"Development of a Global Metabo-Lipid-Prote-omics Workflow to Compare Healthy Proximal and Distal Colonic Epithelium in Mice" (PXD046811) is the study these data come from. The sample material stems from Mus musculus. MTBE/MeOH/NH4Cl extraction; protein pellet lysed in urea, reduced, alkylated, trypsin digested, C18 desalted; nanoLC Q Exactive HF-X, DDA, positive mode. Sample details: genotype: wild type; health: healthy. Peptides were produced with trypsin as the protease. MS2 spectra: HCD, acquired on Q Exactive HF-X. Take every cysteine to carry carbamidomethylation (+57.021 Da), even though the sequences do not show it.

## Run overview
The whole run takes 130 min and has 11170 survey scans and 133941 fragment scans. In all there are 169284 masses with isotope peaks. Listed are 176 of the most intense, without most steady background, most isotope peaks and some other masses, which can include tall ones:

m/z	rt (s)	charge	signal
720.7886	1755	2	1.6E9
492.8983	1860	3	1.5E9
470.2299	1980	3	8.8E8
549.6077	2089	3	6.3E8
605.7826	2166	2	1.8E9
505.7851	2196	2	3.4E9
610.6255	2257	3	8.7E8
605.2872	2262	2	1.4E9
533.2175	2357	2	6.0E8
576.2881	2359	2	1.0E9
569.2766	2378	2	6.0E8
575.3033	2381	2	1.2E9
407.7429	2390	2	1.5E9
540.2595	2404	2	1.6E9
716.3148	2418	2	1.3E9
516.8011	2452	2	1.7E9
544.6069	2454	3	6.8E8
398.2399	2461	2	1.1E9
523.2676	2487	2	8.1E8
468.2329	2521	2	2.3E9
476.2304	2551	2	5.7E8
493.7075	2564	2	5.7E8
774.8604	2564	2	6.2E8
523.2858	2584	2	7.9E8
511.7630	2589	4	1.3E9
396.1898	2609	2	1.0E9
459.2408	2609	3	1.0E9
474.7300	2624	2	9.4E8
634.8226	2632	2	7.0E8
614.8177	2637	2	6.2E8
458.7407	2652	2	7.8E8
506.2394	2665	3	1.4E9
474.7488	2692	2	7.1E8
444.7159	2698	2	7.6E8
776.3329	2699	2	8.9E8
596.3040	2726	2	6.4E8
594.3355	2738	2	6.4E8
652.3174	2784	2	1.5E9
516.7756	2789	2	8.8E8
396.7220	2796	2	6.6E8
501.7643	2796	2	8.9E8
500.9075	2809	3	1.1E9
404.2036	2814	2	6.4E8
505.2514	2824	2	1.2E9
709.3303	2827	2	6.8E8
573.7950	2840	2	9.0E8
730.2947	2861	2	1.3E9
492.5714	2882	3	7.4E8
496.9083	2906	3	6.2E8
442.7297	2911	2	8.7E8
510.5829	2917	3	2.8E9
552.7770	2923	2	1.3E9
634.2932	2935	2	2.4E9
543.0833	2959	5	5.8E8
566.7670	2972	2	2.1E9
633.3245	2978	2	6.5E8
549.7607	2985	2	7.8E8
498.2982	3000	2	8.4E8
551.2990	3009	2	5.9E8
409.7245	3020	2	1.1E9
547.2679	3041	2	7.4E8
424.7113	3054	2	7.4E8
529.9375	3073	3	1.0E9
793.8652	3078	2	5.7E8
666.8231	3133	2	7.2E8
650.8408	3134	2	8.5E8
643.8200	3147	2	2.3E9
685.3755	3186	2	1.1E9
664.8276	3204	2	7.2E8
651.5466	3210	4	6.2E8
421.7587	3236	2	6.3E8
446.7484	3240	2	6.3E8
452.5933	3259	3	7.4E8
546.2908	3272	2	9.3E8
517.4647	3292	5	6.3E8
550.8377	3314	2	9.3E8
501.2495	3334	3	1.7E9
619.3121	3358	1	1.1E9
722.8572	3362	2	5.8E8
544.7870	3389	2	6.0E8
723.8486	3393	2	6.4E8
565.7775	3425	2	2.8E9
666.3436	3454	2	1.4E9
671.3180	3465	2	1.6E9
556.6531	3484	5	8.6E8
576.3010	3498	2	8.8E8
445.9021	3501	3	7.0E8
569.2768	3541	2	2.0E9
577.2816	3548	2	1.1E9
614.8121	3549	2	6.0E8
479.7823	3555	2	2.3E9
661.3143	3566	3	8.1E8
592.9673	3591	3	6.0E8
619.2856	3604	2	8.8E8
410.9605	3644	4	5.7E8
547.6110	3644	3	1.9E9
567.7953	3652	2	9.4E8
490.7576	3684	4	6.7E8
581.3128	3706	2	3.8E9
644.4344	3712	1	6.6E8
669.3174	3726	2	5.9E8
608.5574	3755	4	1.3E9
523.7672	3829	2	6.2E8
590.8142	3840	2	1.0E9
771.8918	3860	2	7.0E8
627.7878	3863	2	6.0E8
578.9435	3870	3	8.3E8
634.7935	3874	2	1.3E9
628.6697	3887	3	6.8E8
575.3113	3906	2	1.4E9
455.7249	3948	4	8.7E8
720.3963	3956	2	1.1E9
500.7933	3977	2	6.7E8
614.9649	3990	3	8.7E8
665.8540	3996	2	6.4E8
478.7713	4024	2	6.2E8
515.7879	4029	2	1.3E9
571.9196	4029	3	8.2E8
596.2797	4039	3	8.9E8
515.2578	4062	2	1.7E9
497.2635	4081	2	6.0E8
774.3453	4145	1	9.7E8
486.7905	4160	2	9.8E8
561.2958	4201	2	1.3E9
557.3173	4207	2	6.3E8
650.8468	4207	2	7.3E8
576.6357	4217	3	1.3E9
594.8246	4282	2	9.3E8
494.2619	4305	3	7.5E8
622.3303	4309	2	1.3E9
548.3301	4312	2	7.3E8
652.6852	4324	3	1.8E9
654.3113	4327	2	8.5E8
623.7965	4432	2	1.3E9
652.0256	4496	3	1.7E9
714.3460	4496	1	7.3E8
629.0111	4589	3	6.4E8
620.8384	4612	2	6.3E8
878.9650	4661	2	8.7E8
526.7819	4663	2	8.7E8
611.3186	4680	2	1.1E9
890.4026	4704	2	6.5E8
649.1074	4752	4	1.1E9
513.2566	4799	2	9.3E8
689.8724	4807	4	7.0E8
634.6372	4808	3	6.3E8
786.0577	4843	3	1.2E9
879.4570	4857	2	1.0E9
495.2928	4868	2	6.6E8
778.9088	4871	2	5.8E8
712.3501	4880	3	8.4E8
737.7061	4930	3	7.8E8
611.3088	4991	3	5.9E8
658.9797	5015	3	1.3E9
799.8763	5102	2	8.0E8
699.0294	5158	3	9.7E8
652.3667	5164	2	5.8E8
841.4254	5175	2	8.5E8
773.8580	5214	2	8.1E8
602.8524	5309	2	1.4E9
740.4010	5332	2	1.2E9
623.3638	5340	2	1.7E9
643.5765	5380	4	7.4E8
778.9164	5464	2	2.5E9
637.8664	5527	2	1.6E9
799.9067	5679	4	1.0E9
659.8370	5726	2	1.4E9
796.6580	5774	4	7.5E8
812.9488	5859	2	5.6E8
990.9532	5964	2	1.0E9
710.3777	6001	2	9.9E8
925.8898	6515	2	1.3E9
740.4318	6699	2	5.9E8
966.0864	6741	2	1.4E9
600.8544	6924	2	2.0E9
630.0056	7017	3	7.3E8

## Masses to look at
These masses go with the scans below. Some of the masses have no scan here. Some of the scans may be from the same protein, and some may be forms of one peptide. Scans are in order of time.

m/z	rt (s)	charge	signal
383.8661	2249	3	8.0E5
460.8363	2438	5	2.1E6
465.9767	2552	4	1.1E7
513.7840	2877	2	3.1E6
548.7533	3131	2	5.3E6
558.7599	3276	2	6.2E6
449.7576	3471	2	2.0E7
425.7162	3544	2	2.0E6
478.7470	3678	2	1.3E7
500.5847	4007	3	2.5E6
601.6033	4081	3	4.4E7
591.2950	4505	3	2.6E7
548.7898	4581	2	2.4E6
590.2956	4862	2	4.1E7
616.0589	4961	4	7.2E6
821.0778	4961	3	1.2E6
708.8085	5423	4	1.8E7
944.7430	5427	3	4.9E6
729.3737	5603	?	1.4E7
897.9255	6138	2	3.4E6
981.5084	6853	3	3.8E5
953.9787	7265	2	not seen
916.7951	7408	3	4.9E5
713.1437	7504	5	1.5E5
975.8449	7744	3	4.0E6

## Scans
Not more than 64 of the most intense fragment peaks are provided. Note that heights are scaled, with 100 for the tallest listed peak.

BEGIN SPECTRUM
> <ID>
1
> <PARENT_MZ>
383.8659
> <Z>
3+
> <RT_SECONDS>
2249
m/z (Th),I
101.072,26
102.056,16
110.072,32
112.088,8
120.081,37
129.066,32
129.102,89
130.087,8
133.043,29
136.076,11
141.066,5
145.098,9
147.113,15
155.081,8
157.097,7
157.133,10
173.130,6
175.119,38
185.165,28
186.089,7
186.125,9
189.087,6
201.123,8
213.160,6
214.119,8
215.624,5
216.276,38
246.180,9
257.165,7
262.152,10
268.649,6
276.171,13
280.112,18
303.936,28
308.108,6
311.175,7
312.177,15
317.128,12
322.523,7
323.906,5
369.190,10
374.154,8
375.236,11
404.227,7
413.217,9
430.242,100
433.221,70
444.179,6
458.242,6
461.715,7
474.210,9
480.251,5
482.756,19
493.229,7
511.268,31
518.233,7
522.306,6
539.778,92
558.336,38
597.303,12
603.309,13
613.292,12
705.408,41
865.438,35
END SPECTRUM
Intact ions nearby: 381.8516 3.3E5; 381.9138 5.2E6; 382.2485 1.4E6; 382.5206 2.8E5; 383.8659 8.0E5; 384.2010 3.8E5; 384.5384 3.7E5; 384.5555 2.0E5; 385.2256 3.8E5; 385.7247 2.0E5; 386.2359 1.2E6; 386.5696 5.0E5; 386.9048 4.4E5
Possible identities:
  AGGVCFKPGTR	very strong, 99%
From: Beta-1,4-mannosyl-glycoprotein 4-beta-N-acetylglucosaminyltransferase (Mgat3, Q10470)
Peaks accounted for: y4+ at 430.242 | y10++ at 539.778 | int GV-CO at 129.102 | y7++ at 433.221 | y6+ at 705.408 | y1+ at 175.119 | y5+ at 558.336 | imm(F) at 120.081 | y7+ at 865.438 | b2+ at 129.066 | y9++ at 511.268 | imm(C(cam)) at 133.043 | a2+ at 101.072 | y8++ at 482.756 | int CF-CO at 280.112 | y2+ at 276.171 | int GVC at 317.128 | y4-NH3+ at 413.217 | int PG at 155.081 | int GGV at 214.119 | imm(R-NH3) at 112.088 | int GV at 157.097 | b3+ at 186.089 | int CF at 308.108 | y4++ at 215.624

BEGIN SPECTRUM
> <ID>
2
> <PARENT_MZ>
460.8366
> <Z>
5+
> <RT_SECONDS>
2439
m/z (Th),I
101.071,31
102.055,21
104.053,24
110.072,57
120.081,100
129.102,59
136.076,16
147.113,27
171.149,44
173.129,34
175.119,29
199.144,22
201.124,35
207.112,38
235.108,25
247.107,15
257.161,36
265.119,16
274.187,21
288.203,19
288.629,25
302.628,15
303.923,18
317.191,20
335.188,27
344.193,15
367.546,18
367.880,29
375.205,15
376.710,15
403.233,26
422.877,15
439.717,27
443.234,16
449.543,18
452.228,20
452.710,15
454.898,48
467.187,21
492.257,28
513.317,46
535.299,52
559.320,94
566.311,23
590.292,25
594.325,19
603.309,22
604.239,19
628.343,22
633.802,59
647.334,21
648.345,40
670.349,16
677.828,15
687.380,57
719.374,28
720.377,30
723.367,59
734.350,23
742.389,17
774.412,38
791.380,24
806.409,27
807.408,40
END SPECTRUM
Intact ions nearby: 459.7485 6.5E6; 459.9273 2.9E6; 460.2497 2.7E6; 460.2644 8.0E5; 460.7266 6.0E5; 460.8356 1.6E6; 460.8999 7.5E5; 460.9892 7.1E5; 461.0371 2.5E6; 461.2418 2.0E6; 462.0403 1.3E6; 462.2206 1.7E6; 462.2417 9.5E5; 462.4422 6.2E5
Possible identities:
  HVDDHPPKAVEEVTVEKNEK	strong, 90%
From: Tight junction protein 1 (Tjp1, P39447)
Peaks accounted for: y1-H2O+ at 129.102 | imm(H) at 110.072 | y1+ at 147.113 | y15+++ at 566.311 | y5+ at 647.334 | b4+ at 467.187 | imm(E) at 102.055 | b5+ at 604.239 | b5++ at 302.628 | b12++ at 677.828

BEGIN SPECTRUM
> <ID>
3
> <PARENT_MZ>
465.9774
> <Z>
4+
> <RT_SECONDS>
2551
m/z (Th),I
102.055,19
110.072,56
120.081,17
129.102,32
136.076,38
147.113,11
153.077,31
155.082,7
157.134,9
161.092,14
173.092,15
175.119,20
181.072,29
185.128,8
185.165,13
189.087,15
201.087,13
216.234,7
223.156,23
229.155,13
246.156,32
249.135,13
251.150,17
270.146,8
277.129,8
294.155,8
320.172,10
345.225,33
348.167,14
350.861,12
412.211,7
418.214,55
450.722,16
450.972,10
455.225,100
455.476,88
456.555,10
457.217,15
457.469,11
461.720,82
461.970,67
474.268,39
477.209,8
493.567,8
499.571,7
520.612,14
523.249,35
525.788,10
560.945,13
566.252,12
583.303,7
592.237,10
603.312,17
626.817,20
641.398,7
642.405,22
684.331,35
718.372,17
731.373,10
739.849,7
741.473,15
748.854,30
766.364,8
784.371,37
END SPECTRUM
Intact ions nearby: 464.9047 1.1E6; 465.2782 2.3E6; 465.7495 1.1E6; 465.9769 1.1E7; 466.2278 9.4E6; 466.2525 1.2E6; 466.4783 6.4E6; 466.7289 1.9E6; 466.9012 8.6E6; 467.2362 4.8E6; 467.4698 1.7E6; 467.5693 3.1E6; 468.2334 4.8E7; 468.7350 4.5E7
Possible identities: none found

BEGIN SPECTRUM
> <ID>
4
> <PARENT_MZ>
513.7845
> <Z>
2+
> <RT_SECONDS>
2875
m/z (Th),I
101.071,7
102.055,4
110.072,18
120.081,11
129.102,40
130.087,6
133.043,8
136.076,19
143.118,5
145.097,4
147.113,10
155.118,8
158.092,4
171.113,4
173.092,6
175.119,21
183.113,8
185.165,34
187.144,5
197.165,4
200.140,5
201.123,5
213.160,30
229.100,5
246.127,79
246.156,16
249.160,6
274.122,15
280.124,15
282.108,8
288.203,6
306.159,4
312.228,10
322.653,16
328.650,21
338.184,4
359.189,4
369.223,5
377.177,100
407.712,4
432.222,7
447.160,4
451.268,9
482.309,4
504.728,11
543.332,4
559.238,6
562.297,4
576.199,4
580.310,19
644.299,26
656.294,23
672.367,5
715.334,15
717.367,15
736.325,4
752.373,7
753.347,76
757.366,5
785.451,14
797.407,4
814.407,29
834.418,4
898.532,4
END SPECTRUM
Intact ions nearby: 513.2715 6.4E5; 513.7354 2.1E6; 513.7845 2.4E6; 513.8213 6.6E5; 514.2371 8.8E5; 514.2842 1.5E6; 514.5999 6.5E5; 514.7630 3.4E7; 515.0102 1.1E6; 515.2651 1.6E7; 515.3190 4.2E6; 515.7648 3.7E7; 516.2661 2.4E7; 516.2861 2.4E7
Possible identities:
  LVVAPDADAR	very strong, 99%
From: Zinc transporter 7 (Slc30a7, Q9JKN1)
Peaks accounted for: a2+ at 185.165 | b2+ at 213.160 | y8+ at 814.407 | y6+ at 644.299 | y1+ at 175.119 | y6++ at 322.653 | y2+ at 246.156 | y7+ at 715.334 | b3+ at 312.228 | y4+ at 432.222 | y1-NH3+ at 158.092 | y8++ at 407.712

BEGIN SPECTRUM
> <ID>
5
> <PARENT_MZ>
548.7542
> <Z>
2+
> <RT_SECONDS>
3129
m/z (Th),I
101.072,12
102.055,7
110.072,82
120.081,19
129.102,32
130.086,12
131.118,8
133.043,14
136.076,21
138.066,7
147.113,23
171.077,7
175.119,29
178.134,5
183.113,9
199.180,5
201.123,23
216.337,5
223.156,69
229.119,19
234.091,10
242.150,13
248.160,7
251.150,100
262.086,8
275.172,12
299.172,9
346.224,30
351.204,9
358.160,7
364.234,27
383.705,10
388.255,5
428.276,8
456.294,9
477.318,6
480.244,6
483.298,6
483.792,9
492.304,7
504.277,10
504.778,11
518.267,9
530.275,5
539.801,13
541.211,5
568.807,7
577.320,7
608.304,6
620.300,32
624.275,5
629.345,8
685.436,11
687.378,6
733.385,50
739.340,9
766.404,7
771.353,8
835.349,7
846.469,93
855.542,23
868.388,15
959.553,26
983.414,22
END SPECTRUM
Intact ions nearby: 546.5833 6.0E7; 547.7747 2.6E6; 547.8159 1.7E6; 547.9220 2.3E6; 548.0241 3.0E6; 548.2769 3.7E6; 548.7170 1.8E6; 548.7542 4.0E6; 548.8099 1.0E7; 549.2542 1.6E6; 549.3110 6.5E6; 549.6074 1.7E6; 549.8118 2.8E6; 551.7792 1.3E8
Possible identities:
  LDEMQEGFK	very strong, 99%
From: PTB domain-containing engulfment adapter protein 1 (Gulp1, Q8K2A1)
Peaks accounted for: y1-H2O+ at 129.102 | y1+ at 147.113 | a2+ at 201.123 | y8+ at 983.414 | imm(F) at 120.081 | b2+ at 229.119 | y7+ at 868.388 | y1-NH3+ at 130.086 | imm(Q) at 101.072 | y6+ at 739.340 | y3+ at 351.204 | imm(E) at 102.055 | b3+ at 358.160 | y4+ at 480.244 | y5+ at 608.304
Further peaks fit a co-eluting peptide: HLIIGVSSDR [z=2] - y1+ at 175.119 | b2+ at 251.150 | b3+ at 364.234 | b4+ at 477.318 | y6+ at 620.300 | y7+ at 733.385 | y8+ at 846.469 | y9+ at 959.553

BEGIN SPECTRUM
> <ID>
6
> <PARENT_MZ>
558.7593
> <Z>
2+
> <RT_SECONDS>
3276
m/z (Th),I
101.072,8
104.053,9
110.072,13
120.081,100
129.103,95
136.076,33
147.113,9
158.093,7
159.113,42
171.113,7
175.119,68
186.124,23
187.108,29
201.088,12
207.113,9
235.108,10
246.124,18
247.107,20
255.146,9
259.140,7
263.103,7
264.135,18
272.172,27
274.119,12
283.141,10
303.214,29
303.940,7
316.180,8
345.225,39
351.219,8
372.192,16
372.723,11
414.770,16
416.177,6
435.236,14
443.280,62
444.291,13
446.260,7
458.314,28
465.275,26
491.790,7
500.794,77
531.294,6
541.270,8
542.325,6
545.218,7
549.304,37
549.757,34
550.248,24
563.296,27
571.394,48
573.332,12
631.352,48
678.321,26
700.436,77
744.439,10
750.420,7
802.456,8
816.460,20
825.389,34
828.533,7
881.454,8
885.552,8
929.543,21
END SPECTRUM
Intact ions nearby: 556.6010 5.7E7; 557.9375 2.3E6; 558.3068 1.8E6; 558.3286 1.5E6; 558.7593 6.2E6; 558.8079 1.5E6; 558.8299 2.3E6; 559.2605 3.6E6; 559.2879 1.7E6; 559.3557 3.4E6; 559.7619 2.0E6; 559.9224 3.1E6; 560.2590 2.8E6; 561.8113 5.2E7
Possible identities:
  QYFDQYPR	very strong, 99%
From: Tight junction protein 1 (Tjp1, P39447)
Peaks accounted for: imm(F) at 120.081 | y1+ at 175.119 | parent-H2O++ at 549.757 | y6+ at 825.389 | imm(Y) at 136.076 | y4+ at 563.296 | y2+ at 272.172 | y5+ at 678.321 | parent-NH3++ at 550.248 | a2+ at 264.135 | y3+ at 435.236 | b2-H2O+ at 274.119 | y2-NH3+ at 255.146 | a1+ at 101.072 | y1-NH3+ at 158.093

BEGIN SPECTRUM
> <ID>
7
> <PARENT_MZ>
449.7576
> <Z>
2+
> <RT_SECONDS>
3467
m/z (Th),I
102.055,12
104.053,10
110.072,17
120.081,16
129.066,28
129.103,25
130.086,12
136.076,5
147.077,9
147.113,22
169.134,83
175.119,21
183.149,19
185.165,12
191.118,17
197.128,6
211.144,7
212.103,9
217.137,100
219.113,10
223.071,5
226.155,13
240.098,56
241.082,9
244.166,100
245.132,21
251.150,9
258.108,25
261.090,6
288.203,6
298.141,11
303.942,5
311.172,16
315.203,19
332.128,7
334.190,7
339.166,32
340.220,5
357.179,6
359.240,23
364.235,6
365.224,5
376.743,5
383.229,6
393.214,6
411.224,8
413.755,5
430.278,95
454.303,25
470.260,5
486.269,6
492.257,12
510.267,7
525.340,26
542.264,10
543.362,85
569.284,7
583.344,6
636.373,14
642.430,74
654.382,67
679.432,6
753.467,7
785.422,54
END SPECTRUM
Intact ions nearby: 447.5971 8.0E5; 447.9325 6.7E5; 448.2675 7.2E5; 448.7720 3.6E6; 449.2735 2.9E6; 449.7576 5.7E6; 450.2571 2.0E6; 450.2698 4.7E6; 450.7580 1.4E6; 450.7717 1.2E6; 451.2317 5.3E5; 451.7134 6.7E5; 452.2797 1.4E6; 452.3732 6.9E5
Possible identities:
  IMEAPIPK	very strong, 99%
From: High mobility group nucleosome-binding domain-containing protein 5 (Hmgn5, Q9JL35)
Peaks accounted for: y2+ at 244.166 | a2+ at 217.137 | y6+ at 654.382 | y7+ at 785.422 | y5+ at 525.340 | y4+ at 454.303 | y1-H2O+ at 129.103 | y1+ at 147.113 | b2+ at 245.132 | y6-H2O+ at 636.373 | y2-H2O+ at 226.155 | imm(E) at 102.055 | y1-NH3+ at 130.086 | int EAP at 298.141 | imm(M) at 104.053 | b5+ at 542.264 | int EAPI at 411.224 | int MEA at 332.128 | y7++ at 393.214 | y3-NH3+ at 340.220
Further peaks fit a co-eluting peptide: EQVIAALR [z=2] - y1+ at 175.119 | b2+ at 258.108 | y2+ at 288.203 | b3+ at 357.179 | y3+ at 359.240 | y4+ at 430.278 | b4+ at 470.260 | y5+ at 543.362 | y6+ at 642.430

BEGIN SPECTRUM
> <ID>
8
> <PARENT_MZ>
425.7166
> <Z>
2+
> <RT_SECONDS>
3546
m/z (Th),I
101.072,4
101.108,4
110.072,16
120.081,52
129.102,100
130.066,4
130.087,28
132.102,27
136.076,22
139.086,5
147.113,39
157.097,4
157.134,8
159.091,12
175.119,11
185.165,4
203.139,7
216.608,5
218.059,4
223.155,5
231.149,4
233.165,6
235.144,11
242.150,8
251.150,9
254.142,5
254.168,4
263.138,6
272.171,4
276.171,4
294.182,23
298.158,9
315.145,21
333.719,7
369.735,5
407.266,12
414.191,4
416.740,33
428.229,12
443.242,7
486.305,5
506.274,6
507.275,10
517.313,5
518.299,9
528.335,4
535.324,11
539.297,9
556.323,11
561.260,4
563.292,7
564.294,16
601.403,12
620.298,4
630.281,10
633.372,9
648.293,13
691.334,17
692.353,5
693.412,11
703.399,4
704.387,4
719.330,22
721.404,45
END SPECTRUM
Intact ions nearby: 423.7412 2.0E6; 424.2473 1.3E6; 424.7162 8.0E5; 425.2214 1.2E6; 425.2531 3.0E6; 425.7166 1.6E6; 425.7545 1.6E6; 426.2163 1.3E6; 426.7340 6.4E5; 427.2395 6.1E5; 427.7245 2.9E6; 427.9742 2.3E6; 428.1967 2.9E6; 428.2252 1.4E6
Possible identities:
  GCFTLPR	very weak, 30%
From: Segment polarity protein dishevelled homolog DVL-3 (Dvl3, Q61062), if the peptide is right
Peaks accounted for: imm(F) at 120.081 | y1+ at 175.119 | y4-NH3++ at 235.144 | y5+ at 633.372 | y4+ at 486.305 | b2+ at 218.059 | y2+ at 272.171

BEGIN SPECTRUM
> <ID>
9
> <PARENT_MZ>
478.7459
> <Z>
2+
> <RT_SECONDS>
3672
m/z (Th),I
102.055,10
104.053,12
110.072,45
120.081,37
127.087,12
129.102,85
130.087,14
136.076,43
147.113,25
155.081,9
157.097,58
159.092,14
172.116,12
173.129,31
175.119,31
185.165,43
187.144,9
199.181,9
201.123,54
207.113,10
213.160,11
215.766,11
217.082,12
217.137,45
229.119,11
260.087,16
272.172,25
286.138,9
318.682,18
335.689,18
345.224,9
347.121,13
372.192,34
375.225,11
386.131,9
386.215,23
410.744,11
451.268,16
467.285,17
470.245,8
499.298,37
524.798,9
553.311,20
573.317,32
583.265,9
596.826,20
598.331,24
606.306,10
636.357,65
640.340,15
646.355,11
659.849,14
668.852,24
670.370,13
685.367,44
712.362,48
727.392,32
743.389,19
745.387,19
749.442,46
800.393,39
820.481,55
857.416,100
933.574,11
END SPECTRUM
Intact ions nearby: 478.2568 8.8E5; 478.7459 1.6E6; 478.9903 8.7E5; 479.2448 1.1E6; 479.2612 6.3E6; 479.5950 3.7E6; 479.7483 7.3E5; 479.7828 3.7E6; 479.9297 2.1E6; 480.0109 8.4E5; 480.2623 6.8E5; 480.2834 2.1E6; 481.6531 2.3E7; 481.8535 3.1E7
Possible identities:
  VGDSFYIR	very strong, 99%
From: Tight junction protein 1 (Tjp1, P39447) (or a close relative)
Peaks accounted for: y7+ at 857.416 | a2+ at 129.102 | b2+ at 157.097 | y5+ at 685.367 | imm(Y) at 136.076 | y6+ at 800.393 | imm(F) at 120.081 | y1+ at 175.119 | y4+ at 598.331 | y3+ at 451.268 | int GDS at 260.087
Further peaks fit a co-eluting peptide: VGSSGDIALHLNPR [z=3] - y2+ at 272.172 | y3+ at 386.215 | y4+ at 499.298 | y5+ at 636.357 | y6+ at 749.442 | y7+ at 820.481

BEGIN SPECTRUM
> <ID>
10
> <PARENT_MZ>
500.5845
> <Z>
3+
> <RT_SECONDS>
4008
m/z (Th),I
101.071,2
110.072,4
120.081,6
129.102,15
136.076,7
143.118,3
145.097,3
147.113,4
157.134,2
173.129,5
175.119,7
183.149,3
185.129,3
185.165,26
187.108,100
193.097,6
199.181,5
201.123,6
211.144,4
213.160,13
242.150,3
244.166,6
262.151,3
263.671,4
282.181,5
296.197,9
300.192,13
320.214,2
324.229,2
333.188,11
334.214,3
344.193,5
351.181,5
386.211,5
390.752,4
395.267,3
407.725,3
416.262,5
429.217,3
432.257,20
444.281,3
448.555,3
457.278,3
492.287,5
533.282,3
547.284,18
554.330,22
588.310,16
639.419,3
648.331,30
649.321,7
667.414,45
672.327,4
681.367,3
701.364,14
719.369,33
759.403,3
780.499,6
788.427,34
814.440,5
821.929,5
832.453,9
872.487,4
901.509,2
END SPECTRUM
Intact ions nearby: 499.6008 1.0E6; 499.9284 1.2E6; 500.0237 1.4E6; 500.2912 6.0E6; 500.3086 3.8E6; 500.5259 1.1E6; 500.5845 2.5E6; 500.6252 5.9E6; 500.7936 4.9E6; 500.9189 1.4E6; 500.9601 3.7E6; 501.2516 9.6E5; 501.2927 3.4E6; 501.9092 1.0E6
Possible identities:
  IVESDVGDSFYIR	strong, 90%
From: Tight junction protein 1 (Tjp1, P39447)
Peaks accounted for: a2+ at 185.165 | b2+ at 213.160 | y1+ at 175.119 | imm(Y) at 136.076 | imm(F) at 120.081 | y7++ at 429.217

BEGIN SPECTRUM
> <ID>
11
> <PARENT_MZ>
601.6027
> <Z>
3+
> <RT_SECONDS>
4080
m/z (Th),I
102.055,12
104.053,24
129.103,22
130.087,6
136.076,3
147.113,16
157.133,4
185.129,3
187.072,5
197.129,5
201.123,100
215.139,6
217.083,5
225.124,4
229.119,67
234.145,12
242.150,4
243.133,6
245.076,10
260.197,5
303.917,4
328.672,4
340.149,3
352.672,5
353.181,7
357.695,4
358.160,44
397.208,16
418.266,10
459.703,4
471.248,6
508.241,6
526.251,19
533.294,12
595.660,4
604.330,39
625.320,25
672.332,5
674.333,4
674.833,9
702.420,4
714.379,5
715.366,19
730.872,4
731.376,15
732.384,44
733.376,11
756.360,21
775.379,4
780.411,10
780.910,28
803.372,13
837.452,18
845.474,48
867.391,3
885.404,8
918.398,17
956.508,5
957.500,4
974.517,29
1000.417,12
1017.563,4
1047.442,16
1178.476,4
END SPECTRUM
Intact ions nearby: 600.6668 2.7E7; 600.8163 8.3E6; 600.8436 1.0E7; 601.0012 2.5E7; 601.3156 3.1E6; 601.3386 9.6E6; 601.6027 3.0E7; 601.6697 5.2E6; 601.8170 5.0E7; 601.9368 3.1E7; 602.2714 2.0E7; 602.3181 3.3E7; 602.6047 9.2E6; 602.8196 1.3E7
Possible identities:
  DALDM(ox)LQDFYDRER	very weak, 35%
From: ATP-dependent RNA helicase DHX58 (Dhx58, Q99J87), if the peptide is right
Peaks accounted for: imm(M) at 104.053 | b8+ at 918.398 | b9-H2O+ at 1047.442 | b7+ at 803.372 | imm(E) at 102.055 | y6+ at 885.404 | b2+ at 187.072 | imm(Y) at 136.076
Further peaks fit a co-eluting peptide: DLELQADSAIK [z=2] - y1+ at 147.113 | b2+ at 229.119 | y2+ at 260.197 | b3+ at 358.160 | y4+ at 418.266 | b4+ at 471.248 | y5+ at 533.294 | y6+ at 604.330 | y7+ at 732.384 | y8+ at 845.474 | y9+ at 974.517

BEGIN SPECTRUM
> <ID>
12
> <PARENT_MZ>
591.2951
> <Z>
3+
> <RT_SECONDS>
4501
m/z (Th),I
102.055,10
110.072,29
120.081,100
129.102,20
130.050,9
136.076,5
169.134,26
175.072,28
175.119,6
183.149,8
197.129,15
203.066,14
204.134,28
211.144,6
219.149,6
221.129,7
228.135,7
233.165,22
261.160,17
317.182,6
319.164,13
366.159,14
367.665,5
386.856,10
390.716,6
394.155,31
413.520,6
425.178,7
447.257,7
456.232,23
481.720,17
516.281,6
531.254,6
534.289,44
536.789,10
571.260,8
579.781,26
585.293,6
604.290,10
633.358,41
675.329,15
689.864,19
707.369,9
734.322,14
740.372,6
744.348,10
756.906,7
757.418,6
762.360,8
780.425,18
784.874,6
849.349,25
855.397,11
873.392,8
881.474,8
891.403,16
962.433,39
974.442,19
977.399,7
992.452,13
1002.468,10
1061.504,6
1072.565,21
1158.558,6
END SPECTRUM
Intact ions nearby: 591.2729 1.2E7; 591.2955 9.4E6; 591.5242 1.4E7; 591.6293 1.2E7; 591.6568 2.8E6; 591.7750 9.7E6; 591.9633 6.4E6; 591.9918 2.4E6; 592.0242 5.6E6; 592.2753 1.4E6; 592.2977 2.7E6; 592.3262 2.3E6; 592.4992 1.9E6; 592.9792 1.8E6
Possible identities:
  KKPYECGECGRIFK	weak, 60%
From: Zinc finger protein 41 (Zfp41, Q02526), if the peptide is right
Peaks accounted for: imm(F) at 120.081 | y3++ at 204.134 | b2++ at 129.102 | b8-H2O+ at 974.442 | y6+ at 780.425 | b8+ at 992.452 | imm(E) at 102.055 | parent-H2O+++ at 585.293 | y6++ at 390.716 | imm(Y) at 136.076
Further peaks fit a co-eluting peptide: DSFDDRGPSLNPVLDYDHGSR [z=4] - y1+ at 175.119 | b2+ at 203.066 | y4+ at 456.232 | y5+ at 571.260 | y6+ at 734.322 | y7+ at 849.349 | y8+ at 962.433 | b9+ at 977.399 | y9+ at 1061.504 | y10+ at 1158.558

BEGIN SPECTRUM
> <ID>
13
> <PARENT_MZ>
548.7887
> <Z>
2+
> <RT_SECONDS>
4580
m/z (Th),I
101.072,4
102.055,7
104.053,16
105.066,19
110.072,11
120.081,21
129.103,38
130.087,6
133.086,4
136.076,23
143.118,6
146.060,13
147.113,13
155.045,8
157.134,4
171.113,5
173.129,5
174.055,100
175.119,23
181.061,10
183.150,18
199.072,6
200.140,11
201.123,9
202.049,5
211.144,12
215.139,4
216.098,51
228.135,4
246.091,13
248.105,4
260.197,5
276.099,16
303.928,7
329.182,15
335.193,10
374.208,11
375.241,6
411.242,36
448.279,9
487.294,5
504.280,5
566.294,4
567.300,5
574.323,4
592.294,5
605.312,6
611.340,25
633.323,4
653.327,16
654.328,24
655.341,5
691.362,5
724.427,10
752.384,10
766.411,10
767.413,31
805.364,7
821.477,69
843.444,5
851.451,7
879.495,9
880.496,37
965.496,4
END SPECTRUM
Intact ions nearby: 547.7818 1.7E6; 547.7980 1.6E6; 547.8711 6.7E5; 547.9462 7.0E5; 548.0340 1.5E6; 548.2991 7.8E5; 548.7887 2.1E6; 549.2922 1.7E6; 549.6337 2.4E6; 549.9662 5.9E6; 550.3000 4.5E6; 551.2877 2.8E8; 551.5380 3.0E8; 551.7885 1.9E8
Possible identities: none found

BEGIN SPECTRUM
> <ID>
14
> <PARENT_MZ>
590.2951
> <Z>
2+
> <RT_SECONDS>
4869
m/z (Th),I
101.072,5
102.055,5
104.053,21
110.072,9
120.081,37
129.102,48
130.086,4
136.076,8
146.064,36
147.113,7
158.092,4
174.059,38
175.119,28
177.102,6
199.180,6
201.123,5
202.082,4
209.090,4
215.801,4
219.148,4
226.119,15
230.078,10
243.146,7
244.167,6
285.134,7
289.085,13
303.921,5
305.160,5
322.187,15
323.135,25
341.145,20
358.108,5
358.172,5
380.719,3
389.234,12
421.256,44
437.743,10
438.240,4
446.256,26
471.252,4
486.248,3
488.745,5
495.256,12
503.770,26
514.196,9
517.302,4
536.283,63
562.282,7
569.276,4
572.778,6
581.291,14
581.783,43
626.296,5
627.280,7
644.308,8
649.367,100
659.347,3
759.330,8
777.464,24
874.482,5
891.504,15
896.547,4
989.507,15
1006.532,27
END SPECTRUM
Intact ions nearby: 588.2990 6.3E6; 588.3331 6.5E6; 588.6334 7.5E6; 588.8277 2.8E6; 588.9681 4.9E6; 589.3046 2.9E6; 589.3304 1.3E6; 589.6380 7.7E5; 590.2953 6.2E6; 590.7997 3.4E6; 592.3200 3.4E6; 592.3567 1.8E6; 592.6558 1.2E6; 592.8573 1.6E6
Possible identities:
  (ac)-MDNKLDVFR	very strong, 99%
From: Sulfotransferase 1 family member D1 (Sult1d1, Q3UZZ6)
Peaks accounted for: y5+ at 649.367 | y4+ at 536.283 | y3+ at 421.256 | parent-NH3++ at 581.783 | b1+ at 174.059 | imm(F) at 120.081 | a1+ at 146.064 | y1+ at 175.119 | y8+ at 1006.532 | y7++ at 446.256 | y8++ at 503.770 | y6+ at 777.464 | imm(M) at 104.053 | y2+ at 322.187 | y8-NH3+ at 989.507 | y7+ at 891.504 | parent-H2O++ at 581.291 | b2+ at 289.085 | y6++ at 389.234 | y8-NH3++ at 495.256 | y7-NH3++ at 437.743 | int DN at 230.078 | b4-NH3+ at 514.196 | b5+ at 644.308 | b6+ at 759.330 | int NK at 243.146 | b5-NH3+ at 627.280 | y2-NH3+ at 305.160 | y7-NH3+ at 874.482 | b5-H2O+ at 626.296 | int DNK at 358.172 | y1-NH3+ at 158.092 | int DN-CO at 202.082 | y6-NH3++ at 380.719

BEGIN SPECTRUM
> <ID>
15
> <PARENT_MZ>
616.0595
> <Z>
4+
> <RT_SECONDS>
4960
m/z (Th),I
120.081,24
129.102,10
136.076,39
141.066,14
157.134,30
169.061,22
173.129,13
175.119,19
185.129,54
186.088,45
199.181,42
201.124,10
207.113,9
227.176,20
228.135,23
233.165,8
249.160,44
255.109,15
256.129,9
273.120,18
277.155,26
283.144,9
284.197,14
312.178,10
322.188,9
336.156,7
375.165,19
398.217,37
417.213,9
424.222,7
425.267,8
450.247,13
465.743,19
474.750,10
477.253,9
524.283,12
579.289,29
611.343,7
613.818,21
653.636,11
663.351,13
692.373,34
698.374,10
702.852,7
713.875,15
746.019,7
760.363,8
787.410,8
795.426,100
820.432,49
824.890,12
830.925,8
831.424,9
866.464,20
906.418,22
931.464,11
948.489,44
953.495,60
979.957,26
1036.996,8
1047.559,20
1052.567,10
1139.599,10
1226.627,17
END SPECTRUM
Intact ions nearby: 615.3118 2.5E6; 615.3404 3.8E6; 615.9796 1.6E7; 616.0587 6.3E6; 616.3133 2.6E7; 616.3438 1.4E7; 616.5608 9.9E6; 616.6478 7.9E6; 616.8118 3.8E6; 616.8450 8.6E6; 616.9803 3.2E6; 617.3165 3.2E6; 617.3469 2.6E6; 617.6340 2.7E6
Possible identities:
  ILYLFYEDMKENPKCEIQK	strong, 90%
From: Sulfotransferase 1 family member D1 (Sult1d1, Q3UZZ6)
Peaks accounted for: a2+ at 199.181 | imm(Y) at 136.076 | y15++ at 979.957 | imm(F) at 120.081 | y14++ at 906.418 | b2+ at 227.176 | y13++ at 824.890 | y15+++ at 653.636 | y1-H2O+ at 129.102 | y12++ at 760.363 | y6-H2O+ at 787.410 | y11++ at 702.852
Further peaks fit a co-eluting peptide: ANSFTVSSVSAPSWLHR [z=3] - y1+ at 175.119 | b2+ at 186.088 | b3+ at 273.120 | y2+ at 312.178 | y4+ at 611.343 | y5+ at 698.374 | y6+ at 795.426 | y7+ at 866.464 | y8+ at 953.495 | y9+ at 1052.567 | y10+ at 1139.599 | y11+ at 1226.627

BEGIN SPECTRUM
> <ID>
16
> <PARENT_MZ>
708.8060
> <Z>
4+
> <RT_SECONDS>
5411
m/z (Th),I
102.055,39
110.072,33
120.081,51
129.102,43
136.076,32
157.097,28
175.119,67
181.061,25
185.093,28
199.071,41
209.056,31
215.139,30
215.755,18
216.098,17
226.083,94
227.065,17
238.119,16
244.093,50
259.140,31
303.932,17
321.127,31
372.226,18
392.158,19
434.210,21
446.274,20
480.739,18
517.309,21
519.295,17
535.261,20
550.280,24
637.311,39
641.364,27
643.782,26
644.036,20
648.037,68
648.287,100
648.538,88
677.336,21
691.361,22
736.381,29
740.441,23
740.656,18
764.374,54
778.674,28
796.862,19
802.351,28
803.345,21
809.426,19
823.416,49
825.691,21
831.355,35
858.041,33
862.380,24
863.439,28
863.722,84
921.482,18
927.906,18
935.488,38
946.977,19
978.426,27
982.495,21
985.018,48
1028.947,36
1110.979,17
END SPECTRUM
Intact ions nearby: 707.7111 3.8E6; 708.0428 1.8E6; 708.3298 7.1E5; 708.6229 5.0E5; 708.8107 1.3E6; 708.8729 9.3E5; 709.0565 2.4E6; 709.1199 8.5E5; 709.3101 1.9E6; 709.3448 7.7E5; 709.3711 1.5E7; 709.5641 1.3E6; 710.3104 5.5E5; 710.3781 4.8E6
Possible identities:
  ENPSANYTTMMKEEMDHSVSPFMR	very strong, 99%
From: Sulfotransferase 1 family member D1 (Sult1d1, Q3UZZ6)
Peaks accounted for: y22++++ 13C at 648.287 | b2-H2O+ at 226.083 | y22++++ 13C2 at 648.538 | y22+++ at 863.722 | y22++++ at 648.037 | y1+ at 175.119 | imm(F) at 120.081 | b2+ at 244.093 | y7+ at 823.416 | a1+ at 102.055 | y5+ at 637.311 | y17++ at 1028.947 | y21+++ at 831.355 | imm(H) at 110.072 | imm(Y) at 136.076 | y6+ at 736.381 | y19+++ at 778.674 | y20+++ at 802.351 | int PS-CO at 157.097 | int PS at 185.093 | b9+ at 978.426 | y14++ at 862.380 | y4+ at 550.280 | y13++ at 796.862 | y8++ at 480.739 | y18+++ at 740.656 | y15++ at 927.906 | b2-NH3+ at 227.065 | a2+ at 216.098

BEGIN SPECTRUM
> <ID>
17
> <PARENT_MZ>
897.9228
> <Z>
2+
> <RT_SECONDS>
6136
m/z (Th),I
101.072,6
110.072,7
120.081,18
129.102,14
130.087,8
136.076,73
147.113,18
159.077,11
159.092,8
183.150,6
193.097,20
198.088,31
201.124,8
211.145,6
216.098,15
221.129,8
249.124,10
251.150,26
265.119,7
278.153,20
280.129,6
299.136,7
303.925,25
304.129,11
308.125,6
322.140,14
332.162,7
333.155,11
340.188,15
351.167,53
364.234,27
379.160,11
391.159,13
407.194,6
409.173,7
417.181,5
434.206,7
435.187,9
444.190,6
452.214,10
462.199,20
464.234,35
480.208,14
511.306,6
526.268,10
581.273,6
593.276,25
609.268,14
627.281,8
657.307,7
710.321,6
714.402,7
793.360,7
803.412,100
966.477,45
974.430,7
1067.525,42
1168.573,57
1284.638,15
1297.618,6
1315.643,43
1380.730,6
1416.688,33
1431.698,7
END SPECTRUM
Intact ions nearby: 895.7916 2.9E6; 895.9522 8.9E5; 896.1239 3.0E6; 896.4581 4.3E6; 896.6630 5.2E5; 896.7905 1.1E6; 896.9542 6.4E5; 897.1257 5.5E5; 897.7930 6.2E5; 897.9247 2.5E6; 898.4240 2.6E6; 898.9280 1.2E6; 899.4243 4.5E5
Possible identities:
  ASGYTFTTYPIEWMK	very strong, 99%
From: Immunoglobulin heavy variable 1-47 (Ighv1-47, A0A0A6YY41)
Peaks accounted for: y6+ at 803.412 | imm(Y) at 136.076 | y9+ at 1168.573 | a4+ at 351.167 | y7+ at 966.477 | y10+ at 1315.643 | y8+ at 1067.525 | y3+ at 464.234 | y11+ at 1416.688 | b3-H2O+ at 198.088 | y4+ at 593.276 | y2+ at 278.153 | b5-H2O+ at 462.199 | y1+ at 147.113 | imm(F) at 120.081 | int PIE at 340.188 | b3+ at 216.098 | y1-H2O+ at 129.102 | b5+ at 480.208 | b6-H2O+ at 609.268 | int GYT at 322.140 | b2+ at 159.077 | b4+ at 379.160 | int GYT-H2O at 304.129 | int PIEW at 526.268 | int TF at 249.124 | a5+ at 452.214 | b6+ at 627.281 | y1-NH3+ at 130.087 | imm(W) at 159.092 | int TF-CO at 221.129 | int PIEWM at 657.307 | int SGYT at 409.173 | int YT at 265.119 | b9-H2O+ at 974.430 | b7-H2O+ at 710.321 | int PI at 211.145 | int SGY at 308.125 | int PI-CO at 183.150

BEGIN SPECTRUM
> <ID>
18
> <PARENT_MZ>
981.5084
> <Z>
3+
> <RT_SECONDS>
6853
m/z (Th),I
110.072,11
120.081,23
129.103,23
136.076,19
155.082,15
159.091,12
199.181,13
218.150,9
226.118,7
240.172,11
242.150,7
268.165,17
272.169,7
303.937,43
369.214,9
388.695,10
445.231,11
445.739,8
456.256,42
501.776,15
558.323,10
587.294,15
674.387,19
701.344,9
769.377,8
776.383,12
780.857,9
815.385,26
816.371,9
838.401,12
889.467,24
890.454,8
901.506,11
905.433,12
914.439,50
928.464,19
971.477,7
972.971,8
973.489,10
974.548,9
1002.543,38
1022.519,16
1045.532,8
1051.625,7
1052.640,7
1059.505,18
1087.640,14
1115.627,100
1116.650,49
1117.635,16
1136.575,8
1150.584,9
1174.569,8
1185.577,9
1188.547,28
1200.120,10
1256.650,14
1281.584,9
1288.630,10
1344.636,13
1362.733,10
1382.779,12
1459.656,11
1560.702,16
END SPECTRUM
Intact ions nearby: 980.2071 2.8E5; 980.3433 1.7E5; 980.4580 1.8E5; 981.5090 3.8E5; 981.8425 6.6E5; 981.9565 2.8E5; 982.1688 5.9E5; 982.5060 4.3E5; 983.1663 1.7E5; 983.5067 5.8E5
Possible identities:
  RVPFM(ox)ELIIPGITN(deam)GVEMLNNMPSPR	moderate, 70%
  RVP(ox)FMELIIPGITN(deam)GVEMLNNMPSPR	very weak, 25%
The doubt is over which residue is modified.
From: Sulfotransferase 1 family member D1 (Sult1d1, Q3UZZ6)
Fragments explained for the first candidate: b9+ at 1115.627 | y17++ at 914.439 | y4+ at 456.256 | b8+ at 1002.543 | y10+ at 1188.547 | y7+ at 815.385 | b7+ at 889.467 | b2-NH3++ at 120.081 | y8+ at 928.464 | y9+ at 1059.505 | int IPG at 268.165 | y14+ at 1560.702 | int PG at 155.082 | b8++ at 501.776 | y5+ at 587.294 | y12+ at 1344.636 | b12+ at 1382.779 | y17-H2O++ at 905.433 | b6+ at 776.383 | b7++ at 445.231 | y13+ at 1459.656 | b6++ at 388.695 | b9++ at 558.323 | y14++ at 780.857 | a8+ at 974.548 | y6+ at 701.344 | int PGIT at 369.214 | y2+ at 272.169 | b9-CH4SO+ at 1051.625

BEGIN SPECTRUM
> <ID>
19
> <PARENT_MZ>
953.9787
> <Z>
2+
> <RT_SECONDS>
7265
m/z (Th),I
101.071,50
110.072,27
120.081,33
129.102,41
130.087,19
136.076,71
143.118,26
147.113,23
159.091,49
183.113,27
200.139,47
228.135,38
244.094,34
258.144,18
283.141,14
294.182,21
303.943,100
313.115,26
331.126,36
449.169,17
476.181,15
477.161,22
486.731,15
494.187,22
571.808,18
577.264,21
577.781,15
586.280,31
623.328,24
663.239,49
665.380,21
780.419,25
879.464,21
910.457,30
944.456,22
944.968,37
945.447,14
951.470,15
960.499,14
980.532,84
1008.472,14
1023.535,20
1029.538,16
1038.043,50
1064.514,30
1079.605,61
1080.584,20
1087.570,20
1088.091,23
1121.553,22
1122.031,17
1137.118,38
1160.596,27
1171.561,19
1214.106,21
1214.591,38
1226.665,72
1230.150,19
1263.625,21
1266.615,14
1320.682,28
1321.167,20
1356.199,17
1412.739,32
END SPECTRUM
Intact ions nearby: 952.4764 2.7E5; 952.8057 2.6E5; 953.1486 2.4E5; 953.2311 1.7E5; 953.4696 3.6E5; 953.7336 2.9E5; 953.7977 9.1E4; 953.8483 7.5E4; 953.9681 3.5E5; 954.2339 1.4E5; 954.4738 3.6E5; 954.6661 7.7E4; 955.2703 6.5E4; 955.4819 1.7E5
Possible identities:
  QDSYWFVTVDYLLEK as its M+1 isotope	strong, 90%
From: Adenosine 5'-monophosphoramidase HINT3 (Hint3, Q9CPS6)
Peaks accounted for: y8+ at 980.532 | y10+ at 1226.665 | imm(Y) at 136.076 | y9+ at 1079.605 | a1+ at 101.071 | b5-NH3+ at 663.239 | imm(W) at 159.091 | y1-H2O+ at 129.102 | parent-NH3++ at 944.968 | b3+ at 331.126 | b2+ at 244.094 | imm(F) at 120.081 | y11+ at 1412.739 | b3-H2O+ at 313.115 | y6+ at 780.419 | y1+ at 147.113 | b4-NH3+ at 477.161 | parent-H2O++ at 944.456 | b4+ at 494.187 | y5+ at 665.380 | y1-NH3+ at 130.087 | y2-H2O+ at 258.144 | b4-H2O+ at 476.181

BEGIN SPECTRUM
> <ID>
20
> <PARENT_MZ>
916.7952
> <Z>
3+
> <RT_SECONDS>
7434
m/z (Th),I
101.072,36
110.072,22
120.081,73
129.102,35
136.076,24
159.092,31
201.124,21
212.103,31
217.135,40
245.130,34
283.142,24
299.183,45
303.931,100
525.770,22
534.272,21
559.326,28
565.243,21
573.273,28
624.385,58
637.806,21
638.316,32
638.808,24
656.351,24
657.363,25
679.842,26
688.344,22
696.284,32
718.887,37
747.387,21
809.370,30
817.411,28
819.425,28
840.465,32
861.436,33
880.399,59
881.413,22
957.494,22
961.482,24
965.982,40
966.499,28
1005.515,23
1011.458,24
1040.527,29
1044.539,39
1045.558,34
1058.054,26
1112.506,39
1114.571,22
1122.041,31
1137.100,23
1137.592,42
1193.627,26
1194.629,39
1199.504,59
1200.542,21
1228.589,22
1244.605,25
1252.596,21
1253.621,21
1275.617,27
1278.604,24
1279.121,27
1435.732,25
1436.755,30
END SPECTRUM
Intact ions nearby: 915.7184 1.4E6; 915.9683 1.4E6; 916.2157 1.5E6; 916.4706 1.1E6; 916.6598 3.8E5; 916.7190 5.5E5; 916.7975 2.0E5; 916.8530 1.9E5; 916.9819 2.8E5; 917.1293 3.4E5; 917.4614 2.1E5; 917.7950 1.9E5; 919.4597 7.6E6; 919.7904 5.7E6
Possible identities:
  LGTLHGGLTATLVDSISTMALMCTER	strong, 90%
From: Acyl-coenzyme A thioesterase 13 (Acot13, Q9CQR4)
Peaks accounted for: y7+ at 880.399 | y10+ at 1199.504 | y9+ at 1112.506 | b15++ at 718.887 | y5+ at 696.284 | y6+ at 809.370 | b15+ at 1436.755 | b12-H2O++ at 559.326 | y8+ at 1011.458 | b25-H2O++ at 1278.604 | imm(H) at 110.072 | y4+ at 565.243

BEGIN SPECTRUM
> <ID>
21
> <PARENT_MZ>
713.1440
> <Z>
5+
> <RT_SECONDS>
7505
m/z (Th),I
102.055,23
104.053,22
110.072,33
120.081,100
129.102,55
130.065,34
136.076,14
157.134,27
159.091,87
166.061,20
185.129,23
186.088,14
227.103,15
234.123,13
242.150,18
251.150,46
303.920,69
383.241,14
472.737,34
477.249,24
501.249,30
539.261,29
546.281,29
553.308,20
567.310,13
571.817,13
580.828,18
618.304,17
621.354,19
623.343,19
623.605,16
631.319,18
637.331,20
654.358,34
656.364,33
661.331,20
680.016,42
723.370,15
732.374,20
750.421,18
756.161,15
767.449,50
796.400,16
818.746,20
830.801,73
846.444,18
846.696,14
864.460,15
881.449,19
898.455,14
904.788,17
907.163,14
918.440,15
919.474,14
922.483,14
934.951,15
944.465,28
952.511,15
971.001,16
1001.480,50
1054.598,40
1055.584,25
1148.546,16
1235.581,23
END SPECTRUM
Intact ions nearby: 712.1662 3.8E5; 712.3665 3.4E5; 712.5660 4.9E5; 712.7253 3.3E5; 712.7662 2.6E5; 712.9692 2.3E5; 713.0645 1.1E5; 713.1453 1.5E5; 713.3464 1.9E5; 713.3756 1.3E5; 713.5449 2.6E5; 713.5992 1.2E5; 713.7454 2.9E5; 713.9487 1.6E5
Possible identities:
  IHPEPGTWEEFLEKFMAGQVSFGPWYDHVK	strong, 90%
From: Sulfotransferase 1 family member D1 (Sult1d1, Q3UZZ6)
Peaks accounted for: imm(F) at 120.081 | imm(W) at 159.091 | y1-H2O+ at 129.102 | y8+ at 1001.480 | b2+ at 251.150 | y7++ at 472.737 | imm(H) at 110.072 | y8++ at 501.249 | y7+ at 944.465 | b4+ at 477.249 | y10+ at 1235.581 | imm(E) at 102.055 | imm(M) at 104.053 | b7+ at 732.374 | y5+ at 661.331 | b6+ at 631.319 | y10++ at 618.304 | y9+ at 1148.546 | y16++ at 934.951 | b8+ at 918.440 | y3+ at 383.241 | imm(Y) at 136.076

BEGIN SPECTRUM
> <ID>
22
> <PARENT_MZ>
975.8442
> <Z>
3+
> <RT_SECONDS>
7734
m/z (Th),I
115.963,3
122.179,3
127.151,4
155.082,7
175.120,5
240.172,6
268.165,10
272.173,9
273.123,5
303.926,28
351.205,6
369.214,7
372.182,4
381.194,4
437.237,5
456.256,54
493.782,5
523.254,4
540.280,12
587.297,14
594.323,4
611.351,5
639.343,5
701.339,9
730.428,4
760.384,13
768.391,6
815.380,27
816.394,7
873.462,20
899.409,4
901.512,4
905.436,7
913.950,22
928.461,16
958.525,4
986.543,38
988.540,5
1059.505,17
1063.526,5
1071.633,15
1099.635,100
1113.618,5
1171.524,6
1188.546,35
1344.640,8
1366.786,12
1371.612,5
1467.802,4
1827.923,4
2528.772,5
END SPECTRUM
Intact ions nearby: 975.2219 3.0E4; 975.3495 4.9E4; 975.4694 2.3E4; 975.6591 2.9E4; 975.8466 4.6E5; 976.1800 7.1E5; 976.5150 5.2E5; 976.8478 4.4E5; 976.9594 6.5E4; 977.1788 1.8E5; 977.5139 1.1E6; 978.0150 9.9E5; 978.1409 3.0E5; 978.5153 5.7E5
Possible identities:
  RVPFMELIIPGITNGVEMLNNMPSPR	very strong, 99%
From: Sulfotransferase 1 family member D1 (Sult1d1, Q3UZZ6)
Peaks accounted for: b9+ at 1099.635 | y4+ at 456.256 | b8+ at 986.543 | y10+ at 1188.546 | y7+ at 815.380 | y17++ at 913.950 | b7+ at 873.462 | y9+ at 1059.505 | y8+ at 928.461 | a9+ at 1071.633 | y5+ at 587.297 | b6+ at 760.384 | b12+ at 1366.786 | int PGITNG at 540.280 | int IPG at 268.165 | y6+ at 701.339 | y2+ at 272.173 | y12+ at 1344.640 | int PG at 155.082 | int PGIT at 369.214 | y17-NH3++ at 905.436 | y10-NH3+ at 1171.524 | y1+ at 175.120 | b7++ at 437.237 | b8++ at 493.782 | b6-NH3++ at 372.182

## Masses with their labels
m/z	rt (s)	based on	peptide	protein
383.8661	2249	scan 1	AGGVCFKPGTR	Mgat3
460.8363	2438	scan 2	HVDDHPPKAVEEVTVEKNEK	Tjp1
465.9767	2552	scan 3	unknown	-
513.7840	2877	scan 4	LVVAPDADAR	Slc30a7
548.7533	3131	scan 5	LDEMQEGFK	Gulp1
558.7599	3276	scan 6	QYFDQYPR	Tjp1
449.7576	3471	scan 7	IMEAPIPK	Hmgn5
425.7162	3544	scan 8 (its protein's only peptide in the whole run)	GCFTLPR (only a guess)	Dvl3, if the peptide is right (rests on one peptide)
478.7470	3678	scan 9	VGDSFYIR	Tjp1 (or a close relative)
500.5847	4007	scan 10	IVESDVGDSFYIR	Tjp1
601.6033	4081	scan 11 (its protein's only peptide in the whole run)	DALDM(ox)LQDFYDRER (only a guess)	Dhx58, if the peptide is right (rests on one peptide)
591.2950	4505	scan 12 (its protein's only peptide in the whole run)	KKPYECGECGRIFK (uncertain)	Zfp41, if the peptide is right (rests on one peptide)
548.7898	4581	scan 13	unknown	-
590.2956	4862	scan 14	(ac)-MDNKLDVFR	Sult1d1
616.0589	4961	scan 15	ILYLFYEDMKENPKCEIQK	Sult1d1
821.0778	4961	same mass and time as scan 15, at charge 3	ILYLFYEDMKENPKCEIQK	Sult1d1
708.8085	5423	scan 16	ENPSANYTTMMKEEMDHSVSPFMR	Sult1d1
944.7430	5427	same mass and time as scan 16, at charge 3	ENPSANYTTMMKEEMDHSVSPFMR	Sult1d1
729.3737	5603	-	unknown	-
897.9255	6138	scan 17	ASGYTFTTYPIEWMK	Ighv1-47
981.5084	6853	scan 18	RVPFM(ox)ELIIPGITN(deam)GVEMLNNMPSPR (site uncertain)	Sult1d1
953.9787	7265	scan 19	QDSYWFVTVDYLLEK as its M+1 isotope	Hint3
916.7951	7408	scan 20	LGTLHGGLTATLVDSISTMALMCTER	Acot13
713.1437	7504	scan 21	IHPEPGTWEEFLEKFMAGQVSFGPWYDHVK	Sult1d1
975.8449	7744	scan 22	RVPFMELIIPGITNGVEMLNNMPSPR	Sult1d1

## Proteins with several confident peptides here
- Scans 2, 6, 9 and 10: 4 peptides of Tight junction protein 1 (Tjp1, P39447). These scans cover residues 358-377, 510-522 and 1189-1196 of its 1745 residues. 1 of the peptides could also come from a close relative.
- Scans 14, 15, 16, 18, 21 and 22: 5 peptides of Sulfotransferase 1 family member D1 (Sult1d1, Q3UZZ6). These scans cover residues 1-9, 78-103, 148-177, 188-206 and 234-257 of its 295 residues.